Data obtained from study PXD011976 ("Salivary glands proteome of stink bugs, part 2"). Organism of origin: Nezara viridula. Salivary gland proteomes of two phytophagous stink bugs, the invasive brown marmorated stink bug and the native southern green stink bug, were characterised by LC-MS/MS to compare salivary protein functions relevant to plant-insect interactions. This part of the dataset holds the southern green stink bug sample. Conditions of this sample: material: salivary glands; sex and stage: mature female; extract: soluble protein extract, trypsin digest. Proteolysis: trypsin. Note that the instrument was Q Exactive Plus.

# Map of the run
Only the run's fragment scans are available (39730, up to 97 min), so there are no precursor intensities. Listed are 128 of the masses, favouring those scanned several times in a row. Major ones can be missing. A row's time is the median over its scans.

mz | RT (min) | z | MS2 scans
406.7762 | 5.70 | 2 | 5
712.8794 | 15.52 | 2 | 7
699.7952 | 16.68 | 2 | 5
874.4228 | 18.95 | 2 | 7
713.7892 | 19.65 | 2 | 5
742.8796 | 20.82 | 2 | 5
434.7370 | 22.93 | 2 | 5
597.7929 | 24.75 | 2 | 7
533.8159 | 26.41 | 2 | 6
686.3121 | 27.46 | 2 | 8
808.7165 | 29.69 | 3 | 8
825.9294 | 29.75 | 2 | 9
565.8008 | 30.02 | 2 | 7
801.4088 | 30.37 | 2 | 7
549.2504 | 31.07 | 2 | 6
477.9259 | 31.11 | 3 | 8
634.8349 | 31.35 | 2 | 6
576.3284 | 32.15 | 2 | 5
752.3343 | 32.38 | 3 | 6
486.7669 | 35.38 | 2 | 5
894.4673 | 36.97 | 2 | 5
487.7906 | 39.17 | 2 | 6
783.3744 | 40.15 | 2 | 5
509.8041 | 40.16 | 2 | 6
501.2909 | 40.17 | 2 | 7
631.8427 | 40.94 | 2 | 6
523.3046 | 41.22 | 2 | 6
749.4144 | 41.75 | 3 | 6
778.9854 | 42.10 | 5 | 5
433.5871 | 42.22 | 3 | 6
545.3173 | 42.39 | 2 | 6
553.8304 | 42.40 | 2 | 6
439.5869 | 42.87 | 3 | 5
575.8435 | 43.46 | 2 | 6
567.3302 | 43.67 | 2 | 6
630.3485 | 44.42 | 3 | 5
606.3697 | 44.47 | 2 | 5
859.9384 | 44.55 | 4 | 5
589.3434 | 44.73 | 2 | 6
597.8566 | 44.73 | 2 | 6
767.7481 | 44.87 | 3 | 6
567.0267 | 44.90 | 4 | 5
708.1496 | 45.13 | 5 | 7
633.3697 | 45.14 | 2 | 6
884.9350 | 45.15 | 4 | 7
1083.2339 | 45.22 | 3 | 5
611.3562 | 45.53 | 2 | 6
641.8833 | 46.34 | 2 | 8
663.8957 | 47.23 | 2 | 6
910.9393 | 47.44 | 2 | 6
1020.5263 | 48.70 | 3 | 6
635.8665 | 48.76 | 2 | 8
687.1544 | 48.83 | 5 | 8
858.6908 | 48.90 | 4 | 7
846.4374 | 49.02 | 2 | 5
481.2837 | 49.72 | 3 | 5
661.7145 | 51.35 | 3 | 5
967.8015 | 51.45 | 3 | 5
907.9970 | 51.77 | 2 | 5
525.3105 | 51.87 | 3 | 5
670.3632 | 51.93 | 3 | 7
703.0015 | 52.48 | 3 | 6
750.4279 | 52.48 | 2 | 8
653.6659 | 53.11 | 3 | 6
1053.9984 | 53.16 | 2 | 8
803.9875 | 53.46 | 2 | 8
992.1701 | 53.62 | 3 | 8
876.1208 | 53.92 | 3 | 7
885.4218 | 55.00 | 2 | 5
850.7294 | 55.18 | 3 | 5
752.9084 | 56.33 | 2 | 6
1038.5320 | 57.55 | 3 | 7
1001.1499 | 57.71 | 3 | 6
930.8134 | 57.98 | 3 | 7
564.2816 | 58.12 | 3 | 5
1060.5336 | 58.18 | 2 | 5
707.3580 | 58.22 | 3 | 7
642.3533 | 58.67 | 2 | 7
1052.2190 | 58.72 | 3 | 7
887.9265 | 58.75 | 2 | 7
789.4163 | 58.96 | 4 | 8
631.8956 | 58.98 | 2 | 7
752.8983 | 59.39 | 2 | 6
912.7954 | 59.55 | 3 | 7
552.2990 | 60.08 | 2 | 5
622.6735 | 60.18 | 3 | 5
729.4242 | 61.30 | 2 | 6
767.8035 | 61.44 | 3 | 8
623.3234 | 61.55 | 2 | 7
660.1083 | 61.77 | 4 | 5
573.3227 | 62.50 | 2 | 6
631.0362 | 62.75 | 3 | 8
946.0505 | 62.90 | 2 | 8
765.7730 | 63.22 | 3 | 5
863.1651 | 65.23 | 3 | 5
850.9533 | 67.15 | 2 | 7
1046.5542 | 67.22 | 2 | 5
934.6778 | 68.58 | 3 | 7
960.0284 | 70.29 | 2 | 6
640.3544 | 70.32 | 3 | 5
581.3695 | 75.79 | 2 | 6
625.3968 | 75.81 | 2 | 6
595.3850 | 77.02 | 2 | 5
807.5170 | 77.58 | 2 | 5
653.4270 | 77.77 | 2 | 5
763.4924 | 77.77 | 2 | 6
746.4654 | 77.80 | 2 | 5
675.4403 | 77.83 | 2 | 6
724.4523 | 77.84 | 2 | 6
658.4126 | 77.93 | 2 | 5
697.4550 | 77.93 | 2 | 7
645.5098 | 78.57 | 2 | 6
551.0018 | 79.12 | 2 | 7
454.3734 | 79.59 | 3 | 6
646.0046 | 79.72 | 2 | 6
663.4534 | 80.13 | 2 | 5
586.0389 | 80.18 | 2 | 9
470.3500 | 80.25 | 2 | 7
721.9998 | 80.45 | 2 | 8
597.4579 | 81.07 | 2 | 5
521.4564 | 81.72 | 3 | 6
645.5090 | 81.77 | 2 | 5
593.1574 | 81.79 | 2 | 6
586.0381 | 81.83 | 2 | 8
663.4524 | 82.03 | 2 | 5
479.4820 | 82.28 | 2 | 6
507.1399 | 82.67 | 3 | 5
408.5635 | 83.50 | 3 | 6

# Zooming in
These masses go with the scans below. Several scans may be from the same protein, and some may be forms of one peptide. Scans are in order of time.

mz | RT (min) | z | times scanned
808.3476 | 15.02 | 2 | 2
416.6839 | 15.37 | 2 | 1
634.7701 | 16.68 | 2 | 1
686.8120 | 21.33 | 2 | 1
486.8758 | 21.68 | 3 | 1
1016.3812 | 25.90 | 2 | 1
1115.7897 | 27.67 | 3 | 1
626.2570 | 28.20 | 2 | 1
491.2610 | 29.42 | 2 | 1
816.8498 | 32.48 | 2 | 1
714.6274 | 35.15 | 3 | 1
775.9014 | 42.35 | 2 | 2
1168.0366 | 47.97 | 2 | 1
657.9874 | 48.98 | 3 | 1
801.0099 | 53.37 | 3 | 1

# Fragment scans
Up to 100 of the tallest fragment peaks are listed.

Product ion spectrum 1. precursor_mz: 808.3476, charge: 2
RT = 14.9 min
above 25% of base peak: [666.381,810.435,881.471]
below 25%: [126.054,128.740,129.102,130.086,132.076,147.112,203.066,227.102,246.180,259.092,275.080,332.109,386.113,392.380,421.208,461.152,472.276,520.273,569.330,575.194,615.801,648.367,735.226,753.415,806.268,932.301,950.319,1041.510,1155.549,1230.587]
Best candidate: SDEENC(+57.02)AGSPPPEVK
Assignment confidence: confident
Protein: Basement membrane-specific heparan sulfate proteoglycan core protein (NEZAVI_LOCUS5247, A0A9P0E9U1)
Fragment matches: 129.10 (y1-H2O); 130.09 (y1-NH3); 147.11 (y1); 203.07 (b2); 227.10 (PE internal); 246.18 (y2); 259.09 (EE internal); 275.08 (NC(+57.02) internal); 332.11 (b3); 421.21 (PPPE internal); 461.15 (b4); 472.28 (y4); 520.27 (PPPEV internal); 569.33 (y5); 575.19 (b5); 648.37 (y6-H2O); 666.38 (y6); 735.23 (b6); 753.42 (y7); 806.27 (b7); 810.44 (y8); 881.47 (y9); 932.30 (b9-H2O); 950.32 (b9); 1041.51 (y10); 1155.55 (y11)

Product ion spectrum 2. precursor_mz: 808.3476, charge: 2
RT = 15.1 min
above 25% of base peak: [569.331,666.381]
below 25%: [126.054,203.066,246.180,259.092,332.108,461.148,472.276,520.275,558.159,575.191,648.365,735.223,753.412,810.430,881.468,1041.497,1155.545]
The same precursor as scan 1 and at about the same time. Shared peaks include scan 1's y4, y5, y6, y7, y8, y9, y10 and y11.
Best candidate: SDEENC(+57.02)AGSPPPEVK
Assignment confidence: confident
Protein: Basement membrane-specific heparan sulfate proteoglycan core protein (NEZAVI_LOCUS5247, A0A9P0E9U1)
Fragment matches: 203.07 (b2); 246.18 (y2); 259.09 (EE internal); 332.11 (b3); 461.15 (b4); 472.28 (y4); 520.28 (PPPEV internal); 558.16 (b5-NH3); 569.33 (y5); 575.19 (b5); 648.37 (y6-H2O); 666.38 (y6); 735.22 (b6); 753.41 (y7); 810.43 (y8); 881.47 (y9); 1041.50 (y10); 1155.55 (y11)

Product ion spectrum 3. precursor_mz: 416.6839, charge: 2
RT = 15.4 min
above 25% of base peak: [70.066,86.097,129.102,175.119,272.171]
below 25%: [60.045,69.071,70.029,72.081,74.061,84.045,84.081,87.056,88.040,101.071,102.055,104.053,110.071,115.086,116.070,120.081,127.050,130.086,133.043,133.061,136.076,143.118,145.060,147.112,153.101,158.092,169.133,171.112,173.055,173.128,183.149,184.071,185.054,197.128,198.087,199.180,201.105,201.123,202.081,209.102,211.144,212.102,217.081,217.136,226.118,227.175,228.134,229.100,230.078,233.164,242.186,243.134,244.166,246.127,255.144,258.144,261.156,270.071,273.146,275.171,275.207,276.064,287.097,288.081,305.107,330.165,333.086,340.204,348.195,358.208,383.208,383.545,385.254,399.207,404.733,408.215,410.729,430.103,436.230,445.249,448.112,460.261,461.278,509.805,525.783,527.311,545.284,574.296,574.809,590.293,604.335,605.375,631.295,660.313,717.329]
Best candidate: N(+0.98)GDC(+57.02)IPR
Assignment confidence: confident
Protein: Basement membrane-specific heparan sulfate proteoglycan core protein (NEZAVI_LOCUS5247, A0A9P0E9U1)
Fragment matches: 70.07 (imm P); 86.10 (imm L/I); 88.04 (a1); 133.04 (imm C(cam)); 145.06 (a2); 158.09 (y1-NH3); 173.06 (b2); 175.12 (y1); 183.15 (IP-CO internal); 211.14 (IP internal); 255.14 (y2-NH3); 270.07 (b3-H2O); 272.17 (y2); 273.15 (y4^2+); 276.06 (DC(+57.02) internal); 288.08 (b3); 333.09 (GDC(+57.02) internal); 385.25 (y3); 430.10 (b4-H2O); 448.11 (b4); 545.28 (y4); 660.31 (y5); 717.33 (y6)

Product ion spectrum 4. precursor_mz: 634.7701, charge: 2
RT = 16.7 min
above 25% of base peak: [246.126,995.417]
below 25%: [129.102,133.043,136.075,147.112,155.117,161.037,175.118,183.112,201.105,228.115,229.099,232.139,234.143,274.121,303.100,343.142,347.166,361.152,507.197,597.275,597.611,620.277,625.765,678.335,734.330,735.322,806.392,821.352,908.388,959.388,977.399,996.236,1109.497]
Best candidate: C(+57.02)ISSSNLC(+57.02)DGR
Assignment confidence: confident
Protein: Basement membrane-specific heparan sulfate proteoglycan core protein (NEZAVI_LOCUS5247, A0A9P0E9U1)
Fragment matches: 133.04 (a1); 175.12 (y1); 232.14 (y2); 246.13 (a2); 274.12 (b2); 343.14 (b3-H2O); 347.17 (y3); 361.15 (b3); 507.20 (y4); 620.28 (y5); 625.77 (p-H2O^2+); 734.33 (y6); 821.35 (y7); 908.39 (y8); 977.40 (y9-H2O); 995.42 (y9)

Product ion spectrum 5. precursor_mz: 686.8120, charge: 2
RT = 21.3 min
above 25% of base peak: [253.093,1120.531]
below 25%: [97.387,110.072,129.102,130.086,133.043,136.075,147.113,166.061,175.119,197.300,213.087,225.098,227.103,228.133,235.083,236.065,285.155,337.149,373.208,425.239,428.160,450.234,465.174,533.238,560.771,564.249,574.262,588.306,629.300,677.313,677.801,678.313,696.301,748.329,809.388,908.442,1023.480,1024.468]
Best candidate: DHPDVLYC(+57.02)PEK
Assignment confidence: confident
Protein: Basement membrane-specific heparan sulfate proteoglycan core protein (NEZAVI_LOCUS5247, A0A9P0E9U1)
Fragment matches: 110.07 (imm H); 129.10 (y1-H2O); 130.09 (y1-NH3); 133.04 (imm C(cam)); 136.08 (imm Y); 147.11 (y1); 213.09 (PD internal); 225.10 (a2); 227.10 (PE internal); 235.08 (b2-H2O); 253.09 (b2); 373.21 (y3); 425.24 (PDVL internal); 465.17 (b4); 533.24 (y4); 560.77 (y9^2+); 588.31 (PDVLY internal); 629.30 (y10^2+); 696.30 (y5); 748.33 (PDVLYC(+57.02) internal); 809.39 (y6); 1023.48 (y8); 1120.53 (y9)

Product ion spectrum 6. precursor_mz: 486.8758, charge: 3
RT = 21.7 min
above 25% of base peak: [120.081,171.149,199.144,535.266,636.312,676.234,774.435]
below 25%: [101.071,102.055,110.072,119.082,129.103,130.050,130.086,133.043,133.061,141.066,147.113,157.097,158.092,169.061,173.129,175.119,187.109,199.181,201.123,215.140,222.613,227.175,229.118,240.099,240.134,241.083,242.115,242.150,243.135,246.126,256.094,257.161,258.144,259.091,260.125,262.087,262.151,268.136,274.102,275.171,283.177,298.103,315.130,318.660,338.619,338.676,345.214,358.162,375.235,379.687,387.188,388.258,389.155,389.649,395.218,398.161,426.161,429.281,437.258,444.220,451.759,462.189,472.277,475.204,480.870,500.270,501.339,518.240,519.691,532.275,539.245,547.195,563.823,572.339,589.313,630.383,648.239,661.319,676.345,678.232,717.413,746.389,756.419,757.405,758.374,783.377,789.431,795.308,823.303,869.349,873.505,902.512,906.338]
Best candidate: C(+57.02)RDDEFTC(+57.02)LSR
Assignment confidence: confident
Protein: Basement membrane-specific heparan sulfate proteoglycan core protein (NEZAVI_LOCUS5247, A0A9P0E9U1)
Fragment matches: 102.06 (imm E); 120.08 (imm F); 133.04 (a1); 158.09 (y1-NH3); 175.12 (y1); 262.15 (y2); 268.14 (y4^2+); 274.10 (b4^2+); 318.66 (y5^2+); 338.62 (b5^2+); 375.24 (y3); 480.87 (p-H2O^3+); 518.24 (y4-NH3); 535.27 (y4); 547.20 (b4); 636.31 (y5); 648.24 (a5); 676.23 (b5); 783.38 (y6); 795.31 (a6); 823.30 (b6); 906.34 (b7-H2O)
Apparently also in the isolation window: VVGSELIQK/2 at m/z 486.79, with 147.11 (y1); 199.14 (b2); 275.17 (y2); 388.26 (y3); 501.34 (y4); 630.38 (y5); 717.41 (y6); 774.44 (y7); 873.51 (y8)

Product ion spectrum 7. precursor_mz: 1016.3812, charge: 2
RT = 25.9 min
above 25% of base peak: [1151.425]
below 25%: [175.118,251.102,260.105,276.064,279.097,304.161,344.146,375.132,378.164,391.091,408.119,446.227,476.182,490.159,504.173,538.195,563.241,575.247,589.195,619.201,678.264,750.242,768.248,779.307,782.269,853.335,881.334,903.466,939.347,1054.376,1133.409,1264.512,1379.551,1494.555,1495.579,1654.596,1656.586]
Best candidate: DYVC(+57.02)DDIPDC(+57.02)TDGSDER
Assignment confidence: confident
Protein: Basement membrane-specific heparan sulfate proteoglycan core protein (NEZAVI_LOCUS5247, A0A9P0E9U1)
Fragment matches: 175.12 (y1); 251.10 (a2); 260.11 (VC(+57.02) internal); 276.06 (C(+57.02)D internal); 279.10 (b2); 304.16 (y2); 344.15 (DDI internal); 375.13 (VC(+57.02)D internal); 378.16 (b3); 391.09 (C(+57.02)DD internal); 490.16 (VC(+57.02)DD internal); 504.17 (C(+57.02)DDI internal); 538.20 (b4); 563.24 (y5); 589.20 (PDC(+57.02)TD internal); 678.26 (y6); 750.24 (b6-H2O); 768.25 (b6); 779.31 (y7); 853.34 (a7); 881.33 (b7); 939.35 (y8); 1054.38 (y9); 1133.41 (y10-H2O); 1151.43 (y10); 1264.51 (y11); 1379.55 (y12); 1494.56 (y13); 1654.60 (y14)

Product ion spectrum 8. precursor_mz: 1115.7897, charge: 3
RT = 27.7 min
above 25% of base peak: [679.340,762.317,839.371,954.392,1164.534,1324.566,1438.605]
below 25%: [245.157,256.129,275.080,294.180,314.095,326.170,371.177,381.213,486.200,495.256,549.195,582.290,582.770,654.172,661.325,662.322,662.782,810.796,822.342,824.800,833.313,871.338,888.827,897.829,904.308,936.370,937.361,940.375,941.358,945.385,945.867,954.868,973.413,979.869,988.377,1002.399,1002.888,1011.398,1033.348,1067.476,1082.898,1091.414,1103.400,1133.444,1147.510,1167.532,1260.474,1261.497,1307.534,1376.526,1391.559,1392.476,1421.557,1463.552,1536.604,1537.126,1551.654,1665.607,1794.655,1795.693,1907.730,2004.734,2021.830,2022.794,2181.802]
Best candidate: SSVC(+57.02)DGRPNC(+57.02)QDSSDELNC(+57.02)PIDC(+57.02)PSNSFK
Assignment confidence: confident
Protein: Basement membrane-specific heparan sulfate proteoglycan core protein (NEZAVI_LOCUS5247, A0A9P0E9U1)
Fragment matches: 256.13 (b3-H2O); 275.08 (NC(+57.02) internal); 294.18 (y2); 326.17 (PID internal); 381.21 (y3); 486.20 (C(+57.02)PID internal); 495.26 (y4); 549.20 (b5); 582.29 (y5); 582.77 (y10^2+); 661.33 (y6-H2O); 662.32 (y6-NH3); 662.78 (y11^2+); 679.34 (y6); 762.32 (b7); 822.34 (y7-NH3); 824.80 (b15-NH3^2+); 833.31 (b15^2+); 839.37 (y7); 888.83 (b16-H2O^2+); 897.83 (b16^2+); 936.37 (y8-H2O); 937.36 (y8-NH3); 945.39 (b17-H2O^2+); 945.87 (b17-NH3^2+); 954.39 (y8); 973.41 (b9); 1002.40 (b18-H2O^2+); 1002.89 (b18-NH3^2+); 1011.40 (b18^2+); 1067.48 (y9); 1082.90 (b19-NH3^2+); 1091.41 (b19^2+); 1133.44 (b10); 1147.51 (y10-NH3); 1164.53 (y10); 1261.50 (b11); 1307.53 (y11-NH3); 1324.57 (y11); 1376.53 (b12); 1421.56 (y12-NH3); 1438.61 (y12); 1463.55 (b13); 1536.60 (y26^2+); 1665.61 (b15); 1794.66 (b16); 1907.73 (b17); 2004.73 (b18-NH3); 2181.80 (b19)

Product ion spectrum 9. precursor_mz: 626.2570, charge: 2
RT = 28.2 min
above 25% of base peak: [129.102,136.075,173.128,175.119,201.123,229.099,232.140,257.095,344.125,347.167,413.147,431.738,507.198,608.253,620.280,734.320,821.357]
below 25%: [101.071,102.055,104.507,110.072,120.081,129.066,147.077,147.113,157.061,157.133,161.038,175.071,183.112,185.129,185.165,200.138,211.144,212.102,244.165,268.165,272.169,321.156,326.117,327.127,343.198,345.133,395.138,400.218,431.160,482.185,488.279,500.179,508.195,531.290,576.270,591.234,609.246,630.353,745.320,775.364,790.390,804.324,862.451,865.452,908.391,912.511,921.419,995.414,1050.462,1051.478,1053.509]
Relative to scan 4, this peptide measures about 17.03 Da lighter. The peaks in common include scan 4's y2, y3, y4, y5, y6, y7, y8 and y9. Moved by the same mass: that scan's b2 to 257.10, b3 to 344.13.
Best candidate: C(+39.99)ISSSNLC(+57.02)DGR
Assignment confidence: leaning
Protein: Basement membrane-specific heparan sulfate proteoglycan core protein (NEZAVI_LOCUS5247, A0A9P0E9U1), if the peptide is right
Fragment matches: 147.08 (SS-CO internal); 157.06 (SS-H2O internal); 173.13 (IS-CO internal); 175.07 (SS internal); 175.12 (y1); 183.11 (IS-H2O internal); 201.12 (IS internal); 229.10 (a2); 232.14 (y2); 257.10 (b2); 326.12 (b3-H2O); 344.13 (b3); 347.17 (y3); 413.15 (b4-H2O); 431.16 (b4); 500.18 (b5-H2O); 507.20 (y4); 620.28 (y5); 734.32 (y6); 745.32 (b7); 804.32 (y7-NH3); 821.36 (y7); 908.39 (y8); 995.41 (y9)

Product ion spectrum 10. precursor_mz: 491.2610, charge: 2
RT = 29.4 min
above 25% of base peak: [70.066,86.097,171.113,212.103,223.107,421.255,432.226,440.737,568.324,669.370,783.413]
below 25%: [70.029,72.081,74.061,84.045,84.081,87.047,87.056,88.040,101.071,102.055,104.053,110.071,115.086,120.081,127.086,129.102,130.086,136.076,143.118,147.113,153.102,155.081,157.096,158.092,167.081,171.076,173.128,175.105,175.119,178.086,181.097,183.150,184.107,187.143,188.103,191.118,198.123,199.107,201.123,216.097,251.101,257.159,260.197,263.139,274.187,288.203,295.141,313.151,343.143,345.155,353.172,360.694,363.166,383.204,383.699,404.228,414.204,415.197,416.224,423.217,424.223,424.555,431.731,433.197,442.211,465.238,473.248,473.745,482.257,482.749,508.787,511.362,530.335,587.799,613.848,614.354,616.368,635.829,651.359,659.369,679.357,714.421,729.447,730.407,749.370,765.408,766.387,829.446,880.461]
Best candidate: TPNTFFVR
Assignment confidence: confident
Protein: Basement membrane-specific heparan sulfate proteoglycan core protein (NEZAVI_LOCUS5247, A0A9P0E9U1)
Fragment matches: 70.07 (imm P); 72.08 (imm V); 74.06 (a1); 87.06 (imm N); 120.08 (imm F); 158.09 (y1-NH3); 171.11 (a2); 175.12 (y1); 181.10 (b2-H2O); 184.11 (PN-CO internal); 188.10 (NT-CO internal); 199.11 (b2); 212.10 (PN internal); 216.10 (NT internal); 257.16 (y2-NH3); 274.19 (y2); 295.14 (b3-H2O); 313.15 (b3); 345.16 (NTF-H2O internal); 363.17 (NTF internal); 383.20 (y6-H2O^2+); 383.70 (y6-NH3^2+); 404.23 (y3-NH3); 421.26 (y3); 431.73 (y7-H2O^2+); 432.23 (y7-NH3^2+); 440.74 (y7^2+); 482.26 (p-H2O^2+); 482.75 (p-NH3^2+); 568.32 (y4); 651.36 (y5-H2O); 669.37 (y5); 765.41 (y6-H2O); 766.39 (y6-NH3); 783.41 (y6); 880.46 (y7)

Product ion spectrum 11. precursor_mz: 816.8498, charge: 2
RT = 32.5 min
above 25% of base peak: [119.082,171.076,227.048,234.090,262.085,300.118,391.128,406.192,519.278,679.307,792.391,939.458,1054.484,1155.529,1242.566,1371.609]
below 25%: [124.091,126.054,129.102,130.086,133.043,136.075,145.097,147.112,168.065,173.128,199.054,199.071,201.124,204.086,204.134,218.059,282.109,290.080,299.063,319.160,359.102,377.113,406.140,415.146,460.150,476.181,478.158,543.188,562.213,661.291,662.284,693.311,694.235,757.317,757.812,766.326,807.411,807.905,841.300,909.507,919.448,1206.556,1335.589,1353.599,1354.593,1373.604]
Best candidate: TC(+57.02)ESTDFIC(+57.02)LSDGK
Assignment confidence: confident
Protein: Basement membrane-specific heparan sulfate proteoglycan core protein (NEZAVI_LOCUS5247, A0A9P0E9U1)
Fragment matches: 129.10 (y1-H2O); 130.09 (y1-NH3); 133.04 (imm C(cam)); 147.11 (y1); 173.13 (LS-CO internal); 201.12 (LS internal); 204.13 (y2); 234.09 (a2); 262.09 (b2); 290.08 (C(+57.02)E internal); 319.16 (y3); 359.10 (C(+57.02)ES-H2O internal); 377.11 (C(+57.02)ES internal); 391.13 (b3); 406.19 (y4); 460.15 (b4-H2O); 476.18 (C(+57.02)LSD internal); 478.16 (b4); 519.28 (y5); 661.29 (y6-H2O); 662.28 (y6-NH3); 679.31 (y6); 694.24 (b6); 757.32 (y13-H2O^2+); 757.81 (y13-NH3^2+); 766.33 (y13^2+); 792.39 (y7); 841.30 (b7); 939.46 (y8); 1054.48 (y9); 1155.53 (y10); 1242.57 (y11); 1353.60 (y12-H2O); 1354.59 (y12-H2O M+1); 1371.61 (y12)

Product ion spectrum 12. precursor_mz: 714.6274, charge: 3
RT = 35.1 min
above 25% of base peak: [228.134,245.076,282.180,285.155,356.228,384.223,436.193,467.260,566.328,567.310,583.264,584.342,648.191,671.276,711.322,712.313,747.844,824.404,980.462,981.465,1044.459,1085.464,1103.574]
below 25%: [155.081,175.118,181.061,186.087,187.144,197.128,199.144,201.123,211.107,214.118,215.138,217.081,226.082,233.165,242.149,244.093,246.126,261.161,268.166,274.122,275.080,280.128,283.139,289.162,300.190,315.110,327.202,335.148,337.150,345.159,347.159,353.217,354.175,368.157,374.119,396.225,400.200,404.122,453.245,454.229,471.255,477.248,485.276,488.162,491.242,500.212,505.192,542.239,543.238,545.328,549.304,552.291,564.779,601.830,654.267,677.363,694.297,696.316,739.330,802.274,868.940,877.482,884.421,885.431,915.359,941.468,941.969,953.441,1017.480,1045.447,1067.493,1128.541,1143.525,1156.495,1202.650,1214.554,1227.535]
Best candidate: DEENC(+57.02)PGIC(+57.02)NELQFTC(+57.02)R
Assignment confidence: confident
Protein: Basement membrane-specific heparan sulfate proteoglycan core protein (NEZAVI_LOCUS5247, A0A9P0E9U1)
Fragment matches: 175.12 (y1); 217.08 (a2); 245.08 (b2); 268.17 (PGI internal); 315.11 (C(+57.02)PG internal); 335.15 (y2); 347.16 (y5-H2O^2+); 374.12 (b3); 404.12 (ENC(+57.02) internal); 436.19 (y3); 488.16 (b4); 542.24 (PGIC(+57.02)N internal); 583.26 (y4); 648.19 (b5); 671.28 (PGIC(+57.02)NE internal); 694.30 (y5-NH3); 711.32 (y5); 739.33 (y12-NH3^2+); 747.84 (y12^2+); 802.27 (b7); 824.40 (y6); 915.36 (b8); 953.44 (y7); 1067.49 (y8); 1227.54 (y9)

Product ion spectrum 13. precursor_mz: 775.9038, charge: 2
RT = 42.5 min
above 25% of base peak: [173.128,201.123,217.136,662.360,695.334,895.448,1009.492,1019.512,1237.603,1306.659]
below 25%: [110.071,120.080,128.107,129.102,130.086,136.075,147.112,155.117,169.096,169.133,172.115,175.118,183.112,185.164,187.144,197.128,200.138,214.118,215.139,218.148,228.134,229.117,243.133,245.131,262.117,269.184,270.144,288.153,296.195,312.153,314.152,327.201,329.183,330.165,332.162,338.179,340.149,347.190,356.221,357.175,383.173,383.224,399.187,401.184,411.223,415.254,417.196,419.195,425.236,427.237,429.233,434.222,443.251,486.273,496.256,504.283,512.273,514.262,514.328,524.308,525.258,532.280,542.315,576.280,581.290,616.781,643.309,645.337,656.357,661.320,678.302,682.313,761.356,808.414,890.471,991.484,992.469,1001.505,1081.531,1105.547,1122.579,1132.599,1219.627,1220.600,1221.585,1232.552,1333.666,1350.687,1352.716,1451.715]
Best candidate: VTLDLNSINFSEAK
Assignment confidence: confident
Protein: Basement membrane-specific heparan sulfate proteoglycan core protein (NEZAVI_LOCUS5247, A0A9P0E9U1)
Fragment matches: 120.08 (imm F); 129.10 (y1-H2O); 130.09 (y1-NH3); 147.11 (y1); 173.13 (a2); 183.11 (b2-H2O); 187.14 (TL-CO internal); 197.13 (TL-H2O internal); 200.14 (y2-H2O); 201.12 (b2); 215.14 (TL internal); 218.15 (y2); 228.13 (LN internal); 229.12 (LD internal); 262.12 (NF internal); 296.20 (b3-H2O); 329.18 (y3-H2O); 330.17 (y3-NH3); 347.19 (y3); 411.22 (b4-H2O); 417.20 (y4-NH3); 429.23 (b4); 434.22 (y4); 443.25 (TLDL internal); 524.31 (b5-H2O); 542.32 (b5); 581.29 (y5); 656.36 (b6); 678.30 (y6-NH3); 695.33 (y6); 808.41 (y7); 895.45 (y8); 991.48 (y9-H2O); 992.47 (y9-NH3); 1009.49 (y9); 1105.55 (y10-NH3); 1122.58 (y10); 1237.60 (y11); 1333.67 (b12); 1350.69 (y12); 1451.72 (y13)

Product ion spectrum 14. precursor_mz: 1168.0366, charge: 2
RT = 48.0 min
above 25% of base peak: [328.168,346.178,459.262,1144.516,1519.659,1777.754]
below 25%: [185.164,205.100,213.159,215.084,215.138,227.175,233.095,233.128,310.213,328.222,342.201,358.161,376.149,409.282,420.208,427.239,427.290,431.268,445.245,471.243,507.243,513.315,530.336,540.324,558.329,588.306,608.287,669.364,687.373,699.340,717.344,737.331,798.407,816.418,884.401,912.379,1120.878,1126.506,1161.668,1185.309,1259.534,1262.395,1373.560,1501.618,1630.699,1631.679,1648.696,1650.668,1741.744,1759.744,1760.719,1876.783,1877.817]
Best candidate: MTLLVEEPYDPYFETSGSEK
Assignment confidence: confident
Protein: Basement membrane-specific heparan sulfate proteoglycan core protein (NEZAVI_LOCUS5247, A0A9P0E9U1)
Fragment matches: 185.16 (LV-CO internal); 205.10 (a2); 213.16 (LV internal); 215.08 (b2-H2O); 215.14 (TL internal); 227.18 (LL internal); 233.10 (b2); 310.21 (TLL-H2O internal); 328.17 (b3-H2O); 328.22 (TLL internal); 342.20 (LVE internal); 346.18 (b3); 358.16 (VEE internal); 376.15 (PYD internal); 420.21 (y4); 427.29 (TLLV internal); 431.27 (a4); 459.26 (b4); 471.24 (LVEE internal); 507.24 (y5); 530.34 (a5); 540.32 (b5-H2O); 558.33 (b5); 608.29 (y6); 669.36 (b6-H2O); 687.37 (b6); 737.33 (y7); 798.41 (b7-H2O); 816.42 (b7); 884.40 (y8); 1126.51 (y10-H2O); 1144.52 (y10); 1259.53 (y11); 1519.66 (y13); 1630.70 (y14-H2O); 1631.68 (y14-NH3); 1648.70 (y14); 1759.74 (y15-H2O); 1760.72 (y15-NH3); 1777.75 (y15); 1876.78 (y16)

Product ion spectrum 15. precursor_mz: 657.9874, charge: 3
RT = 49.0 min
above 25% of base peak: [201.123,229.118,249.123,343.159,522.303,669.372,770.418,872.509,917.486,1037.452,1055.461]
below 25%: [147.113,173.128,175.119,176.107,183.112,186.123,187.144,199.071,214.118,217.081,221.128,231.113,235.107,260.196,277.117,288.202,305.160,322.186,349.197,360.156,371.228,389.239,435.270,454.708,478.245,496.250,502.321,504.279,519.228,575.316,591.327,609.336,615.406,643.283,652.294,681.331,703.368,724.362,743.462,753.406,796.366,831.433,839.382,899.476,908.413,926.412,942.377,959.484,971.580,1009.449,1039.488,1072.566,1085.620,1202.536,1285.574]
Best candidate: IGSHTIDDSEFTFSIFR
Assignment confidence: confident
Protein: Basement membrane-specific heparan sulfate proteoglycan core protein (NEZAVI_LOCUS5247, A0A9P0E9U1)
Fragment matches: 173.13 (SI-CO internal); 175.12 (y1); 183.11 (SI-H2O internal); 199.07 (SE-H2O internal); 201.12 (SI internal); 217.08 (SE internal); 221.13 (FT-CO internal); 231.11 (FT-H2O internal); 235.11 (FS internal); 249.12 (FT internal); 277.12 (EF internal); 305.16 (y2-NH3); 322.19 (y2); 435.27 (y3); 454.71 (b9-H2O^2+); 478.25 (b5-H2O); 496.25 (b5); 519.23 (b10-H2O^2+); 522.30 (y4); 591.33 (b6-H2O); 609.34 (b6); 643.28 (b12-H2O^2+); 652.29 (b12^2+); 669.37 (y5); 724.36 (b7); 770.42 (y6); 839.38 (b8); 899.48 (y7-H2O); 908.41 (b9-H2O); 917.49 (y7); 926.41 (b9); 1037.45 (b10-H2O); 1055.46 (b10); 1202.54 (b11); 1285.57 (b12-H2O)
Apparently also in the isolation window: DLNVEQLIEIK/2 at m/z 657.37, with 147.11 (y1); 229.12 (b2); 260.20 (y2); 343.16 (b3); 389.24 (y3); 502.32 (y4); 615.41 (y5); 743.46 (y6); 872.51 (y7); 971.58 (y8); 1085.62 (y9)

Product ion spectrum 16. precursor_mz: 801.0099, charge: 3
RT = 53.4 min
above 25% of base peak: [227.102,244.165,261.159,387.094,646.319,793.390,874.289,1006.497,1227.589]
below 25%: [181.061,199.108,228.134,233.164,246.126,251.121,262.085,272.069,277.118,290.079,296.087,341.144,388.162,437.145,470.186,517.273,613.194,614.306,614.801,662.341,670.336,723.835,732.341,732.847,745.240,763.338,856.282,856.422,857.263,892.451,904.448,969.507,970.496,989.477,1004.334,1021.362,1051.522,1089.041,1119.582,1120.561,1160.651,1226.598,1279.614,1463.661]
Best candidate: EC(+57.02)DPENEFTC(+57.02)LNVFEC(+57.02)IPK
Assignment confidence: confident
Protein: Basement membrane-specific heparan sulfate proteoglycan core protein (NEZAVI_LOCUS5247, A0A9P0E9U1)
Fragment matches: 199.11 (PE-CO internal); 227.10 (PE internal); 228.13 (LN internal); 244.17 (y2); 262.09 (a2); 272.07 (b2-H2O); 277.12 (EF internal); 290.08 (b2); 341.14 (PEN internal); 387.09 (b3-H2O); 388.16 (C(+57.02)LN internal); 437.15 (FEC(+57.02) internal); 470.19 (PENE internal); 517.27 (y4); 613.19 (b5-H2O); 646.32 (y5); 745.24 (b6); 793.39 (y6); 856.28 (b7-H2O); 857.26 (b7-NH3); 874.29 (b7); 892.45 (y7); 989.48 (y8-NH3); 1004.33 (b8-NH3); 1006.50 (y8); 1021.36 (b8); 1119.58 (y9); 1279.61 (y10)

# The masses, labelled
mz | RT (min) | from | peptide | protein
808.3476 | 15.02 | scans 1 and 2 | SDEENC(+57.02)AGSPPPEVK | Basement membrane-specific heparan sulfate proteoglycan core protein (A0A9P0E9U1)
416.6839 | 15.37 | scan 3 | N(+0.98)GDC(+57.02)IPR | Basement membrane-specific heparan sulfate proteoglycan core protein (A0A9P0E9U1)
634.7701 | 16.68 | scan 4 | C(+57.02)ISSSNLC(+57.02)DGR | Basement membrane-specific heparan sulfate proteoglycan core protein (A0A9P0E9U1)
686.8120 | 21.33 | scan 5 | DHPDVLYC(+57.02)PEK | Basement membrane-specific heparan sulfate proteoglycan core protein (A0A9P0E9U1)
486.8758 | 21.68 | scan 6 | C(+57.02)RDDEFTC(+57.02)LSR | Basement membrane-specific heparan sulfate proteoglycan core protein (A0A9P0E9U1)
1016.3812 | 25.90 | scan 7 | DYVC(+57.02)DDIPDC(+57.02)TDGSDER | Basement membrane-specific heparan sulfate proteoglycan core protein (A0A9P0E9U1)
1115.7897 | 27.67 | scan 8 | SSVC(+57.02)DGRPNC(+57.02)QDSSDELNC(+57.02)PIDC(+57.02)PSNSFK | Basement membrane-specific heparan sulfate proteoglycan core protein (A0A9P0E9U1)
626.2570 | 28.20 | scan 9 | C(+39.99)ISSSNLC(+57.02)DGR (uncertain) | Basement membrane-specific heparan sulfate proteoglycan core protein (A0A9P0E9U1), if the peptide is right
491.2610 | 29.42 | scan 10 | TPNTFFVR | Basement membrane-specific heparan sulfate proteoglycan core protein (A0A9P0E9U1)
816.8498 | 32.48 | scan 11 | TC(+57.02)ESTDFIC(+57.02)LSDGK | Basement membrane-specific heparan sulfate proteoglycan core protein (A0A9P0E9U1)
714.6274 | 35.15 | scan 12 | DEENC(+57.02)PGIC(+57.02)NELQFTC(+57.02)R | Basement membrane-specific heparan sulfate proteoglycan core protein (A0A9P0E9U1)
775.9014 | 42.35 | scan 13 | VTLDLNSINFSEAK | Basement membrane-specific heparan sulfate proteoglycan core protein (A0A9P0E9U1)
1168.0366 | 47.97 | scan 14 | MTLLVEEPYDPYFETSGSEK | Basement membrane-specific heparan sulfate proteoglycan core protein (A0A9P0E9U1)
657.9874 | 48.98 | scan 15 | IGSHTIDDSEFTFSIFR | Basement membrane-specific heparan sulfate proteoglycan core protein (A0A9P0E9U1)
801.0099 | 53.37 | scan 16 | EC(+57.02)DPENEFTC(+57.02)LNVFEC(+57.02)IPK | Basement membrane-specific heparan sulfate proteoglycan core protein (A0A9P0E9U1)

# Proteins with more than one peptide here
- Scans 1, 2, 3, 4, 5, 6, 7, 8, 10, 11, 12, 13, 14, 15 and 16: 14 peptides of Basement membrane-specific heparan sulfate proteoglycan core protein (NEZAVI_LOCUS5247, A0A9P0E9U1). These scans cover residues 119-138, 171-192, 207-223, 320-330, 393-440, 503-526, 566-582, 588-612, 678-688 and 708-722 of its 3927 residues. Scan 9 may belong here too.